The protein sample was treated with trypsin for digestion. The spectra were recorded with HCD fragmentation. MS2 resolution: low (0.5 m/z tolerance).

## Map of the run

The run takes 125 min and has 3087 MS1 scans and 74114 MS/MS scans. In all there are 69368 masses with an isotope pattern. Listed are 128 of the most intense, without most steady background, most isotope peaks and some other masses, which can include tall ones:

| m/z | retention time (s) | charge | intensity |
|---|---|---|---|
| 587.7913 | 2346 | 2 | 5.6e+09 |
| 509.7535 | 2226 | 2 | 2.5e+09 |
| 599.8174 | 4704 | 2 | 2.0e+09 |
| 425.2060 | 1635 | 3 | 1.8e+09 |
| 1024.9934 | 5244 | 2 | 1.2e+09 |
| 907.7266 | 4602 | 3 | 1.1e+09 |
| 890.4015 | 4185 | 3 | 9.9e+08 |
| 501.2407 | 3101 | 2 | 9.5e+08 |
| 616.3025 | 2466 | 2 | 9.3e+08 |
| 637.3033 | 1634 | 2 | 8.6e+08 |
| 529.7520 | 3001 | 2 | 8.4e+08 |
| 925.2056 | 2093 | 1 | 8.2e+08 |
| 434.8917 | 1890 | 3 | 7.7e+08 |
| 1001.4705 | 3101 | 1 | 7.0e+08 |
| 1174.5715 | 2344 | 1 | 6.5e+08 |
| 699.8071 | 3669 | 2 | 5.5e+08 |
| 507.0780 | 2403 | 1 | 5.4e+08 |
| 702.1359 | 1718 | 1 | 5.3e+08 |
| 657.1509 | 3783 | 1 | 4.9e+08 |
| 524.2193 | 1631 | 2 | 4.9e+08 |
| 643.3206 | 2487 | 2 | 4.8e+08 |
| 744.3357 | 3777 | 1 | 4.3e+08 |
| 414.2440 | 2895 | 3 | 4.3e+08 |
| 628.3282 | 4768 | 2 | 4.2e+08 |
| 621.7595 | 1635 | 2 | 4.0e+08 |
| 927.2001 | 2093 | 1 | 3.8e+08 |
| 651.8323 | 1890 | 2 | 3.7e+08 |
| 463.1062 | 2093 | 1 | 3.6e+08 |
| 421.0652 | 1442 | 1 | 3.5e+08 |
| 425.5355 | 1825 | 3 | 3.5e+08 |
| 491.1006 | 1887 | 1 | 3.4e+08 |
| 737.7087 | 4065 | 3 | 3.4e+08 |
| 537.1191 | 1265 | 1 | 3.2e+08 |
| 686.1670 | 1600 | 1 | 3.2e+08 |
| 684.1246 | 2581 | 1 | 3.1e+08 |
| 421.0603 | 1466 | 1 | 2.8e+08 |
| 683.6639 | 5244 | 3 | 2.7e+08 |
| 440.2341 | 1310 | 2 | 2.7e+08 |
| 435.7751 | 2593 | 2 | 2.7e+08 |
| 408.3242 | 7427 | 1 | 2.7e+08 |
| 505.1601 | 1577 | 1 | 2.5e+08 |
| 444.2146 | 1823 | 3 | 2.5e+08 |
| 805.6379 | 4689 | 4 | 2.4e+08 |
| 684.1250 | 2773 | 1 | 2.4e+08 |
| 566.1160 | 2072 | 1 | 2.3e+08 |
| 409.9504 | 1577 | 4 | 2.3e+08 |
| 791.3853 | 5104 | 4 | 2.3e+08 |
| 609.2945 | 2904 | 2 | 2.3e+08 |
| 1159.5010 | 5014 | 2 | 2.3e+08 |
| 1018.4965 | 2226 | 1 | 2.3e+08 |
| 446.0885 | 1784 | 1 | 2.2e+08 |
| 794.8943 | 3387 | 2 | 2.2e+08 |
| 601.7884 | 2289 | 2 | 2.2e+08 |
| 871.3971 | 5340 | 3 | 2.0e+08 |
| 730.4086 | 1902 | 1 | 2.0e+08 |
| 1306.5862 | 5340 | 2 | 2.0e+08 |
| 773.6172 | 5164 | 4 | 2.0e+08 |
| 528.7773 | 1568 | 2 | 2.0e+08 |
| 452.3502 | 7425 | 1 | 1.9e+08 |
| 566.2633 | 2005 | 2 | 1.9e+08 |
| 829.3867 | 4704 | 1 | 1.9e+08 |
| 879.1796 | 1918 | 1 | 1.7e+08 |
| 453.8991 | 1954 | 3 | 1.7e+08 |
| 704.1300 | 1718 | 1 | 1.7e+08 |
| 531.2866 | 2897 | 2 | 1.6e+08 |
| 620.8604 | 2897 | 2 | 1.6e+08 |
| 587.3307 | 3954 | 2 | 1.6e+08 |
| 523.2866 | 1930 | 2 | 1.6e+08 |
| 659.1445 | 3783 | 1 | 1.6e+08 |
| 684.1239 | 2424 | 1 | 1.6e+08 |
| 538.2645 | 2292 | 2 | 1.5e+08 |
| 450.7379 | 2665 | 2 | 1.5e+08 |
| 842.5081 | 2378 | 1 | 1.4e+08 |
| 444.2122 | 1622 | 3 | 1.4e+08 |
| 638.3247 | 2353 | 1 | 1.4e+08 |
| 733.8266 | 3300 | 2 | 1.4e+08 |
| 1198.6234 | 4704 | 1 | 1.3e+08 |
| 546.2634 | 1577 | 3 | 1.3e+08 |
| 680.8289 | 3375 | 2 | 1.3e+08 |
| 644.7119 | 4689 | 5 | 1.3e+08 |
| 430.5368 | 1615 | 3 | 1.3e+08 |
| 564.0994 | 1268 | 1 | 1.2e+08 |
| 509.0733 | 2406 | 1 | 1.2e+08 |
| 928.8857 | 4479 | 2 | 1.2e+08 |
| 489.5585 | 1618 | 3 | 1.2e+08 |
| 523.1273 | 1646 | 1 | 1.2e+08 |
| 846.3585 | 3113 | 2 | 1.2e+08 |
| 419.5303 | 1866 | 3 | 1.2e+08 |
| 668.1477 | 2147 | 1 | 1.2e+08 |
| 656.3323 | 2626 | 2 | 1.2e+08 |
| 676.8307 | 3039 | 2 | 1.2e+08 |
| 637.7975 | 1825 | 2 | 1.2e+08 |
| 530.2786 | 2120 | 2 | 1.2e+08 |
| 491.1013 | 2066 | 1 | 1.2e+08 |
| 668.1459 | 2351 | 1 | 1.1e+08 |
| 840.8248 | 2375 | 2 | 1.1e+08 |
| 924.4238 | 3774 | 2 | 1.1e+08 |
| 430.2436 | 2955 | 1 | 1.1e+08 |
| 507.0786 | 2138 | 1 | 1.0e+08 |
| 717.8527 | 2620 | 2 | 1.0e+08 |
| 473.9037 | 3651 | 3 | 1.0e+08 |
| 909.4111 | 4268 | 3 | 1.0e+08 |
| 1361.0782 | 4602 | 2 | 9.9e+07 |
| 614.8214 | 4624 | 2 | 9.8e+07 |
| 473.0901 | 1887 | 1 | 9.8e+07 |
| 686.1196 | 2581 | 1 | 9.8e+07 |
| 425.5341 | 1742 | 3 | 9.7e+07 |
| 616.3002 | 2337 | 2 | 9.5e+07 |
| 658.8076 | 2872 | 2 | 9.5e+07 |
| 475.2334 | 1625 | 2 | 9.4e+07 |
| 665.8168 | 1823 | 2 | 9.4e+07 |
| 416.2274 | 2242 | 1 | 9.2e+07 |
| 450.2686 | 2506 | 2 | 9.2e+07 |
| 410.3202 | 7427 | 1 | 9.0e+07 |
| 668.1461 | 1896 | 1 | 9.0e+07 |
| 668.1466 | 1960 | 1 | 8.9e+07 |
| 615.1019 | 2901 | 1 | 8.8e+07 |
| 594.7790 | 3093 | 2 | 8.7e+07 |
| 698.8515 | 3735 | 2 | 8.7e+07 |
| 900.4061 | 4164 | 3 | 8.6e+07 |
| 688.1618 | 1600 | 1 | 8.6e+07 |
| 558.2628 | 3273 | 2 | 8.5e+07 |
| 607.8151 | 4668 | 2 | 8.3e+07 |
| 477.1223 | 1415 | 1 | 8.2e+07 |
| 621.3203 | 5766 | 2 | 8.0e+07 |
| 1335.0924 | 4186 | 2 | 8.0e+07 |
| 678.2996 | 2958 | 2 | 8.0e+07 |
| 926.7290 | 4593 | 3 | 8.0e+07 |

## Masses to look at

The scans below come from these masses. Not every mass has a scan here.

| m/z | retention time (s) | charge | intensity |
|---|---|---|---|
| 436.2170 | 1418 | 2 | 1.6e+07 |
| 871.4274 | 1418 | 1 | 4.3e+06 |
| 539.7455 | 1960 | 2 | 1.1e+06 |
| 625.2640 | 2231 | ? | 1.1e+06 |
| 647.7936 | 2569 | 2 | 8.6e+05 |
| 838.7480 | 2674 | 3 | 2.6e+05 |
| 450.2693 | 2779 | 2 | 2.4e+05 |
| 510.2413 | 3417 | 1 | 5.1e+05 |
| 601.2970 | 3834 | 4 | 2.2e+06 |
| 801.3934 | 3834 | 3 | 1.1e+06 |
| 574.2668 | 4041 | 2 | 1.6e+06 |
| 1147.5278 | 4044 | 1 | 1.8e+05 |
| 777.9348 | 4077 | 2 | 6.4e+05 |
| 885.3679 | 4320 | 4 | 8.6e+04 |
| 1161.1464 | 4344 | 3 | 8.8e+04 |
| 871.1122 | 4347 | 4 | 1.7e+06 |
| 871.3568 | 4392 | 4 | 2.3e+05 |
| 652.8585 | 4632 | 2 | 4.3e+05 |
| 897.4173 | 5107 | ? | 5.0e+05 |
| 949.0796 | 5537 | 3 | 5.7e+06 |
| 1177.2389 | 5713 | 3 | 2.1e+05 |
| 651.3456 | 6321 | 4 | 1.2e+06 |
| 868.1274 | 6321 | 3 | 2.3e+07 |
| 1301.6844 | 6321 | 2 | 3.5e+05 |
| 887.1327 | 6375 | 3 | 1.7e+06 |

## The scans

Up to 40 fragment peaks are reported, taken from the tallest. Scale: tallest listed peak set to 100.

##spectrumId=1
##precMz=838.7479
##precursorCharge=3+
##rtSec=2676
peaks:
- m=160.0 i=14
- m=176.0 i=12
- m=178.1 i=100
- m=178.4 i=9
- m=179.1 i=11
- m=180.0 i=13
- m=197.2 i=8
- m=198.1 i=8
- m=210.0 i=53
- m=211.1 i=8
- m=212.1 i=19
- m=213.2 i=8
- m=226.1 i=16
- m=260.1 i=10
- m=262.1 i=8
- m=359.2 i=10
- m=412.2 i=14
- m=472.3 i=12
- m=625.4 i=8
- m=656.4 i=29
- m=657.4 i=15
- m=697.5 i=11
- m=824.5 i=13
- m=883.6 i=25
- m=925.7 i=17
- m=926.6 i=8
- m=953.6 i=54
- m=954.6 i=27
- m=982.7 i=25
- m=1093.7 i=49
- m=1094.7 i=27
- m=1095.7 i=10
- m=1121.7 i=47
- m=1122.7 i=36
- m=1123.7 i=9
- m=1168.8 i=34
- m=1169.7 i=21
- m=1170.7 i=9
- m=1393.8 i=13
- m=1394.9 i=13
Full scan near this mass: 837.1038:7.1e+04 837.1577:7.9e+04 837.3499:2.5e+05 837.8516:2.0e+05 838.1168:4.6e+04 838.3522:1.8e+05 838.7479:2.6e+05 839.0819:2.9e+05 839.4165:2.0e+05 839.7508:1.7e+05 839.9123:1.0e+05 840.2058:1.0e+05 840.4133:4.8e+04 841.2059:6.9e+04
Rank 1: not identified

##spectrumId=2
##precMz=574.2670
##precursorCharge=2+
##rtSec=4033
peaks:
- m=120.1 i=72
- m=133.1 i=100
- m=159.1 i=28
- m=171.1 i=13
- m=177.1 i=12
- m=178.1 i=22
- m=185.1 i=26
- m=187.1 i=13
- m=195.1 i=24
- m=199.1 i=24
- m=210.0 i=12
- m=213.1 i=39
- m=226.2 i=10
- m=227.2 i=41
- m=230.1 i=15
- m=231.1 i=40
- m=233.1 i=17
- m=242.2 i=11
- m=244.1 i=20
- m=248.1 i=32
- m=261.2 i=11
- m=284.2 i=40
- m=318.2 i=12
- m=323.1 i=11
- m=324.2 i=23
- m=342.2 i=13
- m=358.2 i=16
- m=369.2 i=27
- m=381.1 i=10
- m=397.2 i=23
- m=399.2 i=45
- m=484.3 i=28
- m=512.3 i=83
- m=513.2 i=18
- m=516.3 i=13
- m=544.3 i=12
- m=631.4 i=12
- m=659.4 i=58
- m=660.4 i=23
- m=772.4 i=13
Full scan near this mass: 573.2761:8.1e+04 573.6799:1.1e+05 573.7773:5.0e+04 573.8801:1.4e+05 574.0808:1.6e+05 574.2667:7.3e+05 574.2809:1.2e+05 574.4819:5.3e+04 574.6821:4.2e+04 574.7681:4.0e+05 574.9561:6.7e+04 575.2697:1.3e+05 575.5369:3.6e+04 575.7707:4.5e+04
Rank 1: DPEGLFLQDN
Assignment confidence: 99%
Assignments: 133.1 y1+, 248.1 y2+, 213.1 b2+, 342.2 b3+, 399.2 b4+, 512.3 b5+, 659.4 b6+, 772.4 b7+, 230.1 y2-H2O+, 231.1 y2-NH3+, 358.2 y3-H2O+, 195.1 b2-H2O+, 324.2 b3-H2O+, 381.1 b4-H2O+, 185.1 a2+, 484.3 a5+, 120.1 immonium F, 513.2 b5+ iso1, 660.4 b6+ iso1

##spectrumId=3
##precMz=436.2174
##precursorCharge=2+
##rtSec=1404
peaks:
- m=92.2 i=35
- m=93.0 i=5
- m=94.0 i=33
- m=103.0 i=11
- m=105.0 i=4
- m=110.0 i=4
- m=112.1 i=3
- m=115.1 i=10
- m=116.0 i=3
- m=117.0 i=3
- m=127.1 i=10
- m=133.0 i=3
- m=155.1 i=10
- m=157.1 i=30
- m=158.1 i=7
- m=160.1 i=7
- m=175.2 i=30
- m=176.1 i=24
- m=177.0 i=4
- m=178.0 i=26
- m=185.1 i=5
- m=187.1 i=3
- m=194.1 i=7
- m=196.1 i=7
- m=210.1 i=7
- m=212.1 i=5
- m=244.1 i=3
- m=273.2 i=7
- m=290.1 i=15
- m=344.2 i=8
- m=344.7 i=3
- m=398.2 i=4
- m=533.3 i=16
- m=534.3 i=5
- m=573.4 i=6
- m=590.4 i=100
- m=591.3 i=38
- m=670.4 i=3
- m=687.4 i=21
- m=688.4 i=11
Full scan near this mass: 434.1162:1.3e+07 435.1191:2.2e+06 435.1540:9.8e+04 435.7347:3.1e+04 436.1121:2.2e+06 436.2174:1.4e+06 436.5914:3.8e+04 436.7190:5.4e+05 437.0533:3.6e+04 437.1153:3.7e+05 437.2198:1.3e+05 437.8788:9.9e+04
Rank 1: ALPGGGEDR
Assignment confidence: 99%
Assignments: 175.2 y1+, 290.1 y2+, 533.3 y5+, 590.4 y6+, 687.4 y7+, 344.2 y7++, 185.1 b2+, 273.2 y2-NH3+, 573.4 y6-NH3+, 670.4 y7-NH3+, 157.1 a2+ or y1-H2O+, 534.3 y5+ iso1, 591.3 y6+ iso1, 688.4 y7+ iso1

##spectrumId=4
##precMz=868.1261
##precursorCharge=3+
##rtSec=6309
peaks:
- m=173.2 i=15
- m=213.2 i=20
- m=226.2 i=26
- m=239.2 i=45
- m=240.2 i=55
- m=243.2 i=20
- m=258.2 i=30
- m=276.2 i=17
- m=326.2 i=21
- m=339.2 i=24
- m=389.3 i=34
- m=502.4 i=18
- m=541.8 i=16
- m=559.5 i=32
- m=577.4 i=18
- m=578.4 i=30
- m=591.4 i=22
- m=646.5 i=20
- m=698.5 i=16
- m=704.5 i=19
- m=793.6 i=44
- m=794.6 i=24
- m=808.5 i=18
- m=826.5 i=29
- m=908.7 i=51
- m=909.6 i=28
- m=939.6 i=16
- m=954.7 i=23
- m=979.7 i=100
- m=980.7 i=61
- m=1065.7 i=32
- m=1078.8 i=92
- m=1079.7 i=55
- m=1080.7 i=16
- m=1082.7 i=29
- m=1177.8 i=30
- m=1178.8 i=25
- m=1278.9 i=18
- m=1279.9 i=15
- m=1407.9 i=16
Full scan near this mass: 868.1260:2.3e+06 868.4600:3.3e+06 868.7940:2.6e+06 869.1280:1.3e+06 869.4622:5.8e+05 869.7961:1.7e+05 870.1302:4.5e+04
Rank 1: QKPQITEEQLETVVADFSGLLEK
Assignment confidence: 99%
Assignments: 276.2 y2+, 389.3 y3+, 502.4 y4+, 559.5 y5+, 646.5 y6+, 793.6 y7+, 908.7 y8+, 979.7 y9+, 1078.8 y10+, 1177.8 y11+, 1278.9 y12+, 1407.9 y13+, 954.7 b8+, 1082.7 b9+, 541.8 b9++, 258.2 y2-H2O+, 239.2 b2-H2O+, 577.4 b5-H2O+, 578.4 b5-NH3+, 808.5 b7-NH3+, 1065.7 b9-NH3+, 704.5 y13++ or b12-H2O++, 794.6 y7+ iso1, 909.6 y8+ iso1, 980.7 y9+ iso1, 1079.7 y10+ iso1, 1178.8 y11+ iso1, 1279.9 y12+ iso1

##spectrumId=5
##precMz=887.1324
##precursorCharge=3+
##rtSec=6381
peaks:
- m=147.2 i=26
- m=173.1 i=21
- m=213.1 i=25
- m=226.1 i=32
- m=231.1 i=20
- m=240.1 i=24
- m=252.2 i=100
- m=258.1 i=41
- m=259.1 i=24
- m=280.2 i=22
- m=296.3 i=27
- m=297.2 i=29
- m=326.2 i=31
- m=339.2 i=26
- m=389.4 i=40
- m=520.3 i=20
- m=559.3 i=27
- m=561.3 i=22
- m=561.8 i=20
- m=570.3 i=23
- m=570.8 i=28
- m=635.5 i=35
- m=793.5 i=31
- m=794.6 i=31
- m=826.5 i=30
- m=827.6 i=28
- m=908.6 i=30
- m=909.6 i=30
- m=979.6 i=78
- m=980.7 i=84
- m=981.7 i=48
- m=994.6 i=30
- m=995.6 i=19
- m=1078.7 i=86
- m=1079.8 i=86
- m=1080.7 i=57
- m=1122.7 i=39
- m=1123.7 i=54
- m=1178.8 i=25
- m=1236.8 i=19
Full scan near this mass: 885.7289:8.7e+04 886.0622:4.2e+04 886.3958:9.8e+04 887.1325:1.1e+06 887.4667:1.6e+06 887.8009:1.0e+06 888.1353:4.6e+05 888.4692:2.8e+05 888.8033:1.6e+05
Rank 1: (cam)-QKPQITEEQLETVVADFSGLLEK
Assignment confidence: 25%
Competing matches: QK(cam)PQITEEQLETVVADFSGLLEK, probability 5%
The site of the modification is ambiguous.
Assignments under the best match: 147.2 y1+, 389.4 y3+, 559.3 y5+, 793.5 y7+, 908.6 y8+, 979.6 y9+, 1078.7 y10+, 570.3 b9++, 296.3 b2-H2O+, 297.2 b2-NH3+, 635.5 b5-NH3+, 994.6 b8-NH3+, 995.6 b8-NH3+ iso1

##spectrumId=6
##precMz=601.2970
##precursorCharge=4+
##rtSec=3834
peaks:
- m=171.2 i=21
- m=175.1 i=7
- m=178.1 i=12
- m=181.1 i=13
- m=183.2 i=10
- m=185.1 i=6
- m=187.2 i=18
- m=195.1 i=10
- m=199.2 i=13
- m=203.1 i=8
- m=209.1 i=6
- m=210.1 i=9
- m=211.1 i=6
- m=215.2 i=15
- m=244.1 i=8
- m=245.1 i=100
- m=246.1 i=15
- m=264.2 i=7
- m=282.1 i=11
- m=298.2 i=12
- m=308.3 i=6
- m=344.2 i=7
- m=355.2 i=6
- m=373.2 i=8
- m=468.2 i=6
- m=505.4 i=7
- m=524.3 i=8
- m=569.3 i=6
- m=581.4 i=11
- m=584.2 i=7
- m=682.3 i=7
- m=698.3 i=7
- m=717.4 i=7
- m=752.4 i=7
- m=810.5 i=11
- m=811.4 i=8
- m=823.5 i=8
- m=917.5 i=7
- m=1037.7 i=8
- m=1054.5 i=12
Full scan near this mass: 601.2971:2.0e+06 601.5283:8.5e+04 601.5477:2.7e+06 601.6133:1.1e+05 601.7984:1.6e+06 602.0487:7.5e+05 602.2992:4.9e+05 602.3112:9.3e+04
Rank 1: LPTTLELGHC(cam)IIHAENDDKPE
Assignment confidence: 90%
Assignments: 245.1 y2+, 373.2 y3+, 187.2 y3++, 717.4 y6+, 917.5 y8+, 1054.5 y9+, 584.2 y10++, 355.2 y3-H2O+, 183.2 a2+

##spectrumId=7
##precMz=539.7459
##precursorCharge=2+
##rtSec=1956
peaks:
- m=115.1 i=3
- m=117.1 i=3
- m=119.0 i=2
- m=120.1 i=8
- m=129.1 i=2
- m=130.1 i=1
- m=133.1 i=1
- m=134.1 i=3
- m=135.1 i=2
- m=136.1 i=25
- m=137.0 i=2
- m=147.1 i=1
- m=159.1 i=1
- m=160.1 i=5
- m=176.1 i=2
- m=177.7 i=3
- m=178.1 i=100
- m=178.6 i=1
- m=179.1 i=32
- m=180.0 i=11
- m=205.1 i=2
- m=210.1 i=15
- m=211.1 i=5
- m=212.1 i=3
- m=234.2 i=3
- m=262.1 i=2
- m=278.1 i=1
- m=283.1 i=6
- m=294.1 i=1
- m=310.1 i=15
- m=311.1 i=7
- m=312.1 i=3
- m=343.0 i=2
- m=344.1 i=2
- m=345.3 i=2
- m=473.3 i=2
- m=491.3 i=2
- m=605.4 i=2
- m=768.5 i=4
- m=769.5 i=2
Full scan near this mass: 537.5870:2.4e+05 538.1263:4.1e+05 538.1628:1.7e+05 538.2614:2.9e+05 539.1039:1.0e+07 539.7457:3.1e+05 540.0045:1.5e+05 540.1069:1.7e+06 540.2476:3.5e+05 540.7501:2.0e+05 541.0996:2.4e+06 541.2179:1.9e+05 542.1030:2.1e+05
Rank 1: YFYNEQSK
Assignment confidence: 99%
Assignments: 147.1 y1+, 234.2 y2+, 491.3 y4+, 605.4 y5+, 768.5 y6+, 311.1 b2+, 129.1 y1-H2O+, 344.1 y3-H2O+, 283.1 a2+, 120.1 immonium F, 769.5 y6+ iso1

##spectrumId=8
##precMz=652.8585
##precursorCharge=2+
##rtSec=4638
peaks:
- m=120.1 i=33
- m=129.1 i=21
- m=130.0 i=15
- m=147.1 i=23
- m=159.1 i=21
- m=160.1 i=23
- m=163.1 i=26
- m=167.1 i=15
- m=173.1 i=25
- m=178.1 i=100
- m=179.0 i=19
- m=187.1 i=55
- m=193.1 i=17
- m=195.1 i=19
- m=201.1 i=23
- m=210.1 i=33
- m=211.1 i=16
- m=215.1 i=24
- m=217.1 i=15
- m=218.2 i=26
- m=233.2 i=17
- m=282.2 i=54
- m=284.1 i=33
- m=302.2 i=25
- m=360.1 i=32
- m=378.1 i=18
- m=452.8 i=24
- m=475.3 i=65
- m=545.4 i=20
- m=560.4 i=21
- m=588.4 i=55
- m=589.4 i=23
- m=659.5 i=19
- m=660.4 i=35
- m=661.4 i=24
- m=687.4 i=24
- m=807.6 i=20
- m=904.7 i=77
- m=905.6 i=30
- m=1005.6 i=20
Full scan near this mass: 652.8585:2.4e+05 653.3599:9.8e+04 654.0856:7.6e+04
Rank 1: VSLTPFDDLVAK
Assignment confidence: 99%
Assignments: 147.1 y1+, 218.2 y2+, 545.4 y5+, 660.4 y6+, 807.6 y7+, 904.7 y8+, 452.8 y8++, 1005.6 y9+, 187.1 b2+, 129.1 y1-H2O+, 201.1 y2-NH3+, 282.2 b3-H2O+, 159.1 a2+, 120.1 immonium F, 905.6 y8+ iso1

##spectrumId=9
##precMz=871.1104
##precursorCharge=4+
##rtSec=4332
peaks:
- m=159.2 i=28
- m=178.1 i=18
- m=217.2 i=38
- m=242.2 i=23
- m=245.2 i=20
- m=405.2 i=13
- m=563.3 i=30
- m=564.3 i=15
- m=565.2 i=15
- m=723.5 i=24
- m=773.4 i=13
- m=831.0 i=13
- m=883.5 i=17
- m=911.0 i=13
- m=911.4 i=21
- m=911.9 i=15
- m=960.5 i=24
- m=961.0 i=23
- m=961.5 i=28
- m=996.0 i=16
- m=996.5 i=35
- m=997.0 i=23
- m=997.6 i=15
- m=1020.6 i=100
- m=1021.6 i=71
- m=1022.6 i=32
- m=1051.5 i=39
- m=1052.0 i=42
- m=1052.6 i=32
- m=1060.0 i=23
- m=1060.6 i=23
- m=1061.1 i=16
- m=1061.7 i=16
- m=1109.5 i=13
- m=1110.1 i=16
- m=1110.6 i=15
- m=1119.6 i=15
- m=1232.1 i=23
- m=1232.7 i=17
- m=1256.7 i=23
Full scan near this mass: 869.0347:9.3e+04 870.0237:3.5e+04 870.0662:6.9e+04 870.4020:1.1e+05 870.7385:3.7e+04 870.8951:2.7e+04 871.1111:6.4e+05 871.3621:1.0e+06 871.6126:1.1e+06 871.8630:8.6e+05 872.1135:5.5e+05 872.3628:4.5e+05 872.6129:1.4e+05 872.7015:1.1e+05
Rank 1: LQSGAWGC(cam)C(cam)PFVQAVC(cam)C(cam)EDHVHC(cam)C(cam)PSGFR
Assignment confidence: 99%
Assignments: 563.3 y5+, 723.5 y6+, 883.5 y7+, 1119.6 y9+, 1256.7 y10+, 831.0 y13++, 911.0 y14++, 960.5 y15++, 996.0 y16++, 1060.0 y17++, 1109.5 y18++, 1052.0 y26+++, 242.2 b2+, 1020.6 y8+ or b9+, 159.2 immonium W, 564.3 y5+ iso1

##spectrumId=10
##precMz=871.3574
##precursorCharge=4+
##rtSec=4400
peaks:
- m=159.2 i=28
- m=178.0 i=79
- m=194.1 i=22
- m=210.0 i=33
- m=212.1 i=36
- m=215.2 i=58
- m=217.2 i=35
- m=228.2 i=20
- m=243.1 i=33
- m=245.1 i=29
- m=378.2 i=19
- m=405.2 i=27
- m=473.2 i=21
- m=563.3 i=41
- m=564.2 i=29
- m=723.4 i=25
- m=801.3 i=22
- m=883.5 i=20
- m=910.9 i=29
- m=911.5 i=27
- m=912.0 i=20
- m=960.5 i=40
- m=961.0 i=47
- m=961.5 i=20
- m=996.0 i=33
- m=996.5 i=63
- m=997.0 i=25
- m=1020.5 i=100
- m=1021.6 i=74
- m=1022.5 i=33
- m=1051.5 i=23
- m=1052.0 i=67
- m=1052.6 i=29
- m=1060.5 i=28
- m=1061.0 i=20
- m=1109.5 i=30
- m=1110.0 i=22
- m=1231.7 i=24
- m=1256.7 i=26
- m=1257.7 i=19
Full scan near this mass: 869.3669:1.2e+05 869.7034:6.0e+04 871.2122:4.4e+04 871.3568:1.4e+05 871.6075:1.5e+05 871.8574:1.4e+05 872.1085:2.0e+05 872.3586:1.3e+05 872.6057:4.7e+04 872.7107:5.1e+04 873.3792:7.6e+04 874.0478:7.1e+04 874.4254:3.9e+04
Against scan 9, this peptide measures about 0.99 Da heavier. Shared peaks include scan 9's y6+, y7+, y10+, y14++, y15++, y16++, y18++ and y26+++.
Rank 1: LQ(deam)SGAWGC(cam)C(cam)PFVQAVC(cam)C(cam)EDHVHC(cam)C(cam)PSGFR
Assignment confidence: 80%
Assignments: 563.3 y5+, 723.4 y6+, 883.5 y7+, 1020.5 y8+, 1256.7 y10+, 910.9 y14++, 960.5 y15++, 996.0 y16++, 1109.5 y18++, 1231.7 y20++, 1052.0 y26+++, 243.1 b2+, 215.2 a2+, 159.2 immonium W, 1257.7 y10+ iso1

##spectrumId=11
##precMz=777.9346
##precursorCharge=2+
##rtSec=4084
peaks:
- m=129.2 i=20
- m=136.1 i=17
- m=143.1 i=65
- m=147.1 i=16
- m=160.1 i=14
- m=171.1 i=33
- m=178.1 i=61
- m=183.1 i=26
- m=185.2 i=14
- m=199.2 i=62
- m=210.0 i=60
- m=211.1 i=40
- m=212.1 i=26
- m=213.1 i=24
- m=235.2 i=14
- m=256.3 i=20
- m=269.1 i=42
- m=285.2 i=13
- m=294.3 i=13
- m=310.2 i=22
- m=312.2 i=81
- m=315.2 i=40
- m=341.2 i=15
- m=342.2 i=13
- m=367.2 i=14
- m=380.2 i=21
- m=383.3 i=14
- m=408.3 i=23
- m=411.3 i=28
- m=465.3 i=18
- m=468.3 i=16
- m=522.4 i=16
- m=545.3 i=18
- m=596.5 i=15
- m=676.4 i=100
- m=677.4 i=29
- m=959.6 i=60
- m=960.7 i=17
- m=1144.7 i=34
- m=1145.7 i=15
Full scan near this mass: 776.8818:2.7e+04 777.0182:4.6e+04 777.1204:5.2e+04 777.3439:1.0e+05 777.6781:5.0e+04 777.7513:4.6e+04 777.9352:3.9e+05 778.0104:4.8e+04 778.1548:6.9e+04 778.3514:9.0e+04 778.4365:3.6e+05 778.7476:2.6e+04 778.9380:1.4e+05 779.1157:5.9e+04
Rank 1: TPIVGQPSVPGGPVHL
Assignment confidence: 99%
Assignments: 269.1 y2+, 465.3 y4+, 522.4 y5+, 676.4 y7+, 959.6 y10+, 1144.7 y12+, 199.2 b2+, 312.2 b3+, 411.3 b4+, 468.3 b5+, 596.5 b6+, 294.3 b3-H2O+, 171.1 a2+, 383.3 a4+, 677.4 y7+ iso1, 960.7 y10+ iso1, 1145.7 y12+ iso1

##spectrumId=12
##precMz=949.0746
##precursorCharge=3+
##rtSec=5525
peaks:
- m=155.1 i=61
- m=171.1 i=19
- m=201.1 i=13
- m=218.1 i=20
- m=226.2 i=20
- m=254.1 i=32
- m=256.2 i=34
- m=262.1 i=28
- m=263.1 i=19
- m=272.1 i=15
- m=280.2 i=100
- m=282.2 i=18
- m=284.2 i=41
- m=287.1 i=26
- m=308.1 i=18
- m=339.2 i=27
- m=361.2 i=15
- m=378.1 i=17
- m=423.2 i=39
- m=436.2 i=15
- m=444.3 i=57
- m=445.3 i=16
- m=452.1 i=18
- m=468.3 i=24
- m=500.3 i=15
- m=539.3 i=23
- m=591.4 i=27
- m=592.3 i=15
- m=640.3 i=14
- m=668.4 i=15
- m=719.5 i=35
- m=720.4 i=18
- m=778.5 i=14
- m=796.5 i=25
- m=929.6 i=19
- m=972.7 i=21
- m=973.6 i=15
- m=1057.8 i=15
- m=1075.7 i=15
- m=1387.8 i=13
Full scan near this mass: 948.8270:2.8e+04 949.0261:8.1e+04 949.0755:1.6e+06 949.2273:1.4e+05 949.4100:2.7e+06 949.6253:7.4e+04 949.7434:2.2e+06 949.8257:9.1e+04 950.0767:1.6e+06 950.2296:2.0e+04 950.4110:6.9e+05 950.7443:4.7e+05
Rank 1: GC(cam)C(cam)FDSSIPGVPWC(cam)FKPLQEAEC(cam)T
Assignment confidence: 60%
Assignments: 280.2 y2+, 1075.7 y9+, 218.1 b2+, 378.1 b3+, 640.3 b5+, 262.1 y2-H2O+

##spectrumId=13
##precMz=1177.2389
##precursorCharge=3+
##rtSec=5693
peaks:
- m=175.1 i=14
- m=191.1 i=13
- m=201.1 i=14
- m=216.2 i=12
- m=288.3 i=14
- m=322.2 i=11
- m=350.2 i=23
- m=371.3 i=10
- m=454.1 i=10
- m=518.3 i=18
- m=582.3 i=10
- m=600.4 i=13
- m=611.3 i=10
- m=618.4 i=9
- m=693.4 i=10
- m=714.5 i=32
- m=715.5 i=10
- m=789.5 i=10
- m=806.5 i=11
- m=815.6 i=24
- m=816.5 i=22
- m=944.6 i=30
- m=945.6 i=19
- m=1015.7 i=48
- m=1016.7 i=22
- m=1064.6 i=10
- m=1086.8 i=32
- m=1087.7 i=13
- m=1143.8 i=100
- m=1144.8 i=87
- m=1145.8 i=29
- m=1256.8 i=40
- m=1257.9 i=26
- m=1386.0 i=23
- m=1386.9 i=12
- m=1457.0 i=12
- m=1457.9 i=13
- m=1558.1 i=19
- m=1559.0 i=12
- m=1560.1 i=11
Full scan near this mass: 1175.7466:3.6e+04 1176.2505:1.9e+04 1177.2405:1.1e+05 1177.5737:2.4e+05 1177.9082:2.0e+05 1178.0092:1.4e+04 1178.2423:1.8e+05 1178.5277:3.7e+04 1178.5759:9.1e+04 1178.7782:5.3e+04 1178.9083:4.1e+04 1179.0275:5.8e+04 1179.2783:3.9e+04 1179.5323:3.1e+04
Rank 1: YWSQQIEESTTVVTSQTAEIGAAEM(cam)TLTELR
Assignment confidence: 25%
Assignments: 175.1 y1+, 288.3 y2+, 518.3 y4+, 350.2 b2+, 693.4 b5+, 806.5 b6+, 1064.6 b8+, 714.5 y6-H2O+, 789.5 b6-NH3+, 322.2 a2+, 715.5 y6-H2O+ iso1

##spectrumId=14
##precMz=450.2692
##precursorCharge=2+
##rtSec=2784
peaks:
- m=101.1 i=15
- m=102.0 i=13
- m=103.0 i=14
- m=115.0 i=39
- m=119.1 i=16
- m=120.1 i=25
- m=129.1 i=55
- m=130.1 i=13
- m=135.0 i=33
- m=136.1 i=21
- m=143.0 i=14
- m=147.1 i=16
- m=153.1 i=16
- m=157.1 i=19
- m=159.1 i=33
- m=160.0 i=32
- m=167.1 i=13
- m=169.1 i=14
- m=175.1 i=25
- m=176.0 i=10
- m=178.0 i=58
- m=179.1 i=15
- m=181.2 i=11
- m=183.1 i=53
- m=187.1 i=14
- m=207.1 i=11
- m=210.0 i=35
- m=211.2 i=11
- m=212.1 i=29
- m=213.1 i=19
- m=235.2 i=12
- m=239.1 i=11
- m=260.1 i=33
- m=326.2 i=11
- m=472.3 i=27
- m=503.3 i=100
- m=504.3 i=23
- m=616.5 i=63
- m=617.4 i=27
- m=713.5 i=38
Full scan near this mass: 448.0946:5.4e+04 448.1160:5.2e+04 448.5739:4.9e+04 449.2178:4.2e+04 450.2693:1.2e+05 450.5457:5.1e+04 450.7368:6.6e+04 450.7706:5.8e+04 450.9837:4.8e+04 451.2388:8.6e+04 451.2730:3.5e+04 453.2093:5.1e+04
Rank 1: VSPLGTLGR
Assignment confidence: 99%
Assignments: 175.1 y1+, 503.3 y5+, 616.5 y6+, 713.5 y7+, 187.1 b2+, 157.1 y1-H2O+, 169.1 b2-H2O+, 159.1 a2+, 504.3 y5+ iso1, 617.4 y6+ iso1

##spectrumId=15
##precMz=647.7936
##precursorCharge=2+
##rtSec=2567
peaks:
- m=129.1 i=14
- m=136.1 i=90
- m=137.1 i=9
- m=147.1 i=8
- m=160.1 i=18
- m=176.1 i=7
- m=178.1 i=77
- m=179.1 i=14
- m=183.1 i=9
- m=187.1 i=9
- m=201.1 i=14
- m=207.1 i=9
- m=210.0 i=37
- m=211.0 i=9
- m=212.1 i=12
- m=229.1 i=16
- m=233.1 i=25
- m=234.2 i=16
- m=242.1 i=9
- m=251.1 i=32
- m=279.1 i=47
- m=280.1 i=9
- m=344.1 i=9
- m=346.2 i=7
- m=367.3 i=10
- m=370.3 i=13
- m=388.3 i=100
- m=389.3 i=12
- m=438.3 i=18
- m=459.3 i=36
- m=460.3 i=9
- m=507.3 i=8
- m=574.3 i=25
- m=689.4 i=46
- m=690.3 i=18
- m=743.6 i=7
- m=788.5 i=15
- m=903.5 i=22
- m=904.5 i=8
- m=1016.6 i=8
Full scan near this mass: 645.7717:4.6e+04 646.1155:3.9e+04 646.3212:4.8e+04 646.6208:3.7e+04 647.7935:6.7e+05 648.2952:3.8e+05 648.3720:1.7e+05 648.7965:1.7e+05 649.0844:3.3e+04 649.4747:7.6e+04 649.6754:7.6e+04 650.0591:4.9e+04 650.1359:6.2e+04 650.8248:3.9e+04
Rank 1: YDLDVDDAPGSK
Assignment confidence: 99%
Assignments: 147.1 y1+, 234.2 y2+, 388.3 y4+, 459.3 y5+, 574.3 y6+, 689.4 y7+, 788.5 y8+, 903.5 y9+, 1016.6 y10+, 279.1 b2+, 507.3 b4+, 129.1 y1-H2O+, 370.3 y4-H2O+, 251.1 a2+, 389.3 y4+ iso1, 460.3 y5+ iso1, 690.3 y7+ iso1, 904.5 y9+ iso1

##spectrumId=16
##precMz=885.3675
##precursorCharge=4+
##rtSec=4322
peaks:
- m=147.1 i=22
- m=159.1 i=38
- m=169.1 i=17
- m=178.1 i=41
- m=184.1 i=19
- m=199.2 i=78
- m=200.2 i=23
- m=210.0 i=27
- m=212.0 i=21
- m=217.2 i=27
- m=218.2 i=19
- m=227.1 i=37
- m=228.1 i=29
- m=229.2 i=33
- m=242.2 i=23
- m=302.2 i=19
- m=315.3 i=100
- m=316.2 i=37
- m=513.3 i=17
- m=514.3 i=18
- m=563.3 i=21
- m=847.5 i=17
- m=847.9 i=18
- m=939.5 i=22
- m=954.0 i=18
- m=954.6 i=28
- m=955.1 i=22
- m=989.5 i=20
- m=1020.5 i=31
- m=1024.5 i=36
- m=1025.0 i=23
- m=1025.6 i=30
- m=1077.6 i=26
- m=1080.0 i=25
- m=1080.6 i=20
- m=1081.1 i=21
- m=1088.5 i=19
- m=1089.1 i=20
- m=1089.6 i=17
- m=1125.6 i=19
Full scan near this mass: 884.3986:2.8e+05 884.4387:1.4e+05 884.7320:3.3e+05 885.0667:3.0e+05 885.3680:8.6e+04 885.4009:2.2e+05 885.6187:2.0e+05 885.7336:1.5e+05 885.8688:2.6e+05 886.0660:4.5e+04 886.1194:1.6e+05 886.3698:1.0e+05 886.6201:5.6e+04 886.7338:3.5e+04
Rank 1: LQSGAWGC(cam)C(cam)PFVQAVC(cam)C(cam)EDH(cam)VHC(cam)C(cam)PSGFR
Assignment confidence: 15%
Competing matches: LQSGAWGC(cam)C(cam)PFVQAVC(cam)C(cam)EDHVH(cam)C(cam)C(cam)PSGFR, probability 15%
The site of the modification is ambiguous.
Assignments under the best match: 563.3 y5+, 939.5 y14++, 1024.5 y16++, 1088.5 y17++, 242.2 b2+, 229.2 b5++, 1020.5 y8+ or b9+, 159.1 immonium W

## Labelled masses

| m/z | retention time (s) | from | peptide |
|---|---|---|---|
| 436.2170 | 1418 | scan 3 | ALPGGGEDR |
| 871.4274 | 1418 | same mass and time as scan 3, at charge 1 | ALPGGGEDR |
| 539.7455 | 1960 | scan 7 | YFYNEQSK |
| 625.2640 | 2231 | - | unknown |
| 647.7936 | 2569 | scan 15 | YDLDVDDAPGSK |
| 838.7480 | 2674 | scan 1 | unknown |
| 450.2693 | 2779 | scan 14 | VSPLGTLGR |
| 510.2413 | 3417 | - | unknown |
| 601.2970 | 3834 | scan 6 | LPTTLELGHC(cam)IIHAENDDKPE |
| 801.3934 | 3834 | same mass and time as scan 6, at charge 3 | LPTTLELGHC(cam)IIHAENDDKPE |
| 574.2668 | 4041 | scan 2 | DPEGLFLQDN |
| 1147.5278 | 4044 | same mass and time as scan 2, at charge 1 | DPEGLFLQDN |
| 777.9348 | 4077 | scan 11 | TPIVGQPSVPGGPVHL |
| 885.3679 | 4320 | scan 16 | LQSGAWGC(cam)C(cam)PFVQAVC(cam)C(cam)EDH(cam)VHC(cam)C(cam)PSGFR (only a guess) |
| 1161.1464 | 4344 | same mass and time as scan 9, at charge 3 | LQSGAWGC(cam)C(cam)PFVQAVC(cam)C(cam)EDHVHC(cam)C(cam)PSGFR |
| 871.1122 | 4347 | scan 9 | LQSGAWGC(cam)C(cam)PFVQAVC(cam)C(cam)EDHVHC(cam)C(cam)PSGFR |
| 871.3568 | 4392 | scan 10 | LQ(deam)SGAWGC(cam)C(cam)PFVQAVC(cam)C(cam)EDHVHC(cam)C(cam)PSGFR (uncertain) |
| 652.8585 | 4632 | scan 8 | VSLTPFDDLVAK |
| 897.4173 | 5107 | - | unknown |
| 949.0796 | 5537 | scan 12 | GC(cam)C(cam)FDSSIPGVPWC(cam)FKPLQEAEC(cam)T (uncertain) |
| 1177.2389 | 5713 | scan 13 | YWSQQIEESTTVVTSQTAEIGAAEM(cam)TLTELR (only a guess) |
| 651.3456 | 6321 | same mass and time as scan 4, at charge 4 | QKPQITEEQLETVVADFSGLLEK |
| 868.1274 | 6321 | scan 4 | QKPQITEEQLETVVADFSGLLEK |
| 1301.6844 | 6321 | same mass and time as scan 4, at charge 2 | QKPQITEEQLETVVADFSGLLEK |
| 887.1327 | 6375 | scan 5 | (cam)-QKPQITEEQLETVVADFSGLLEK (only a guess) |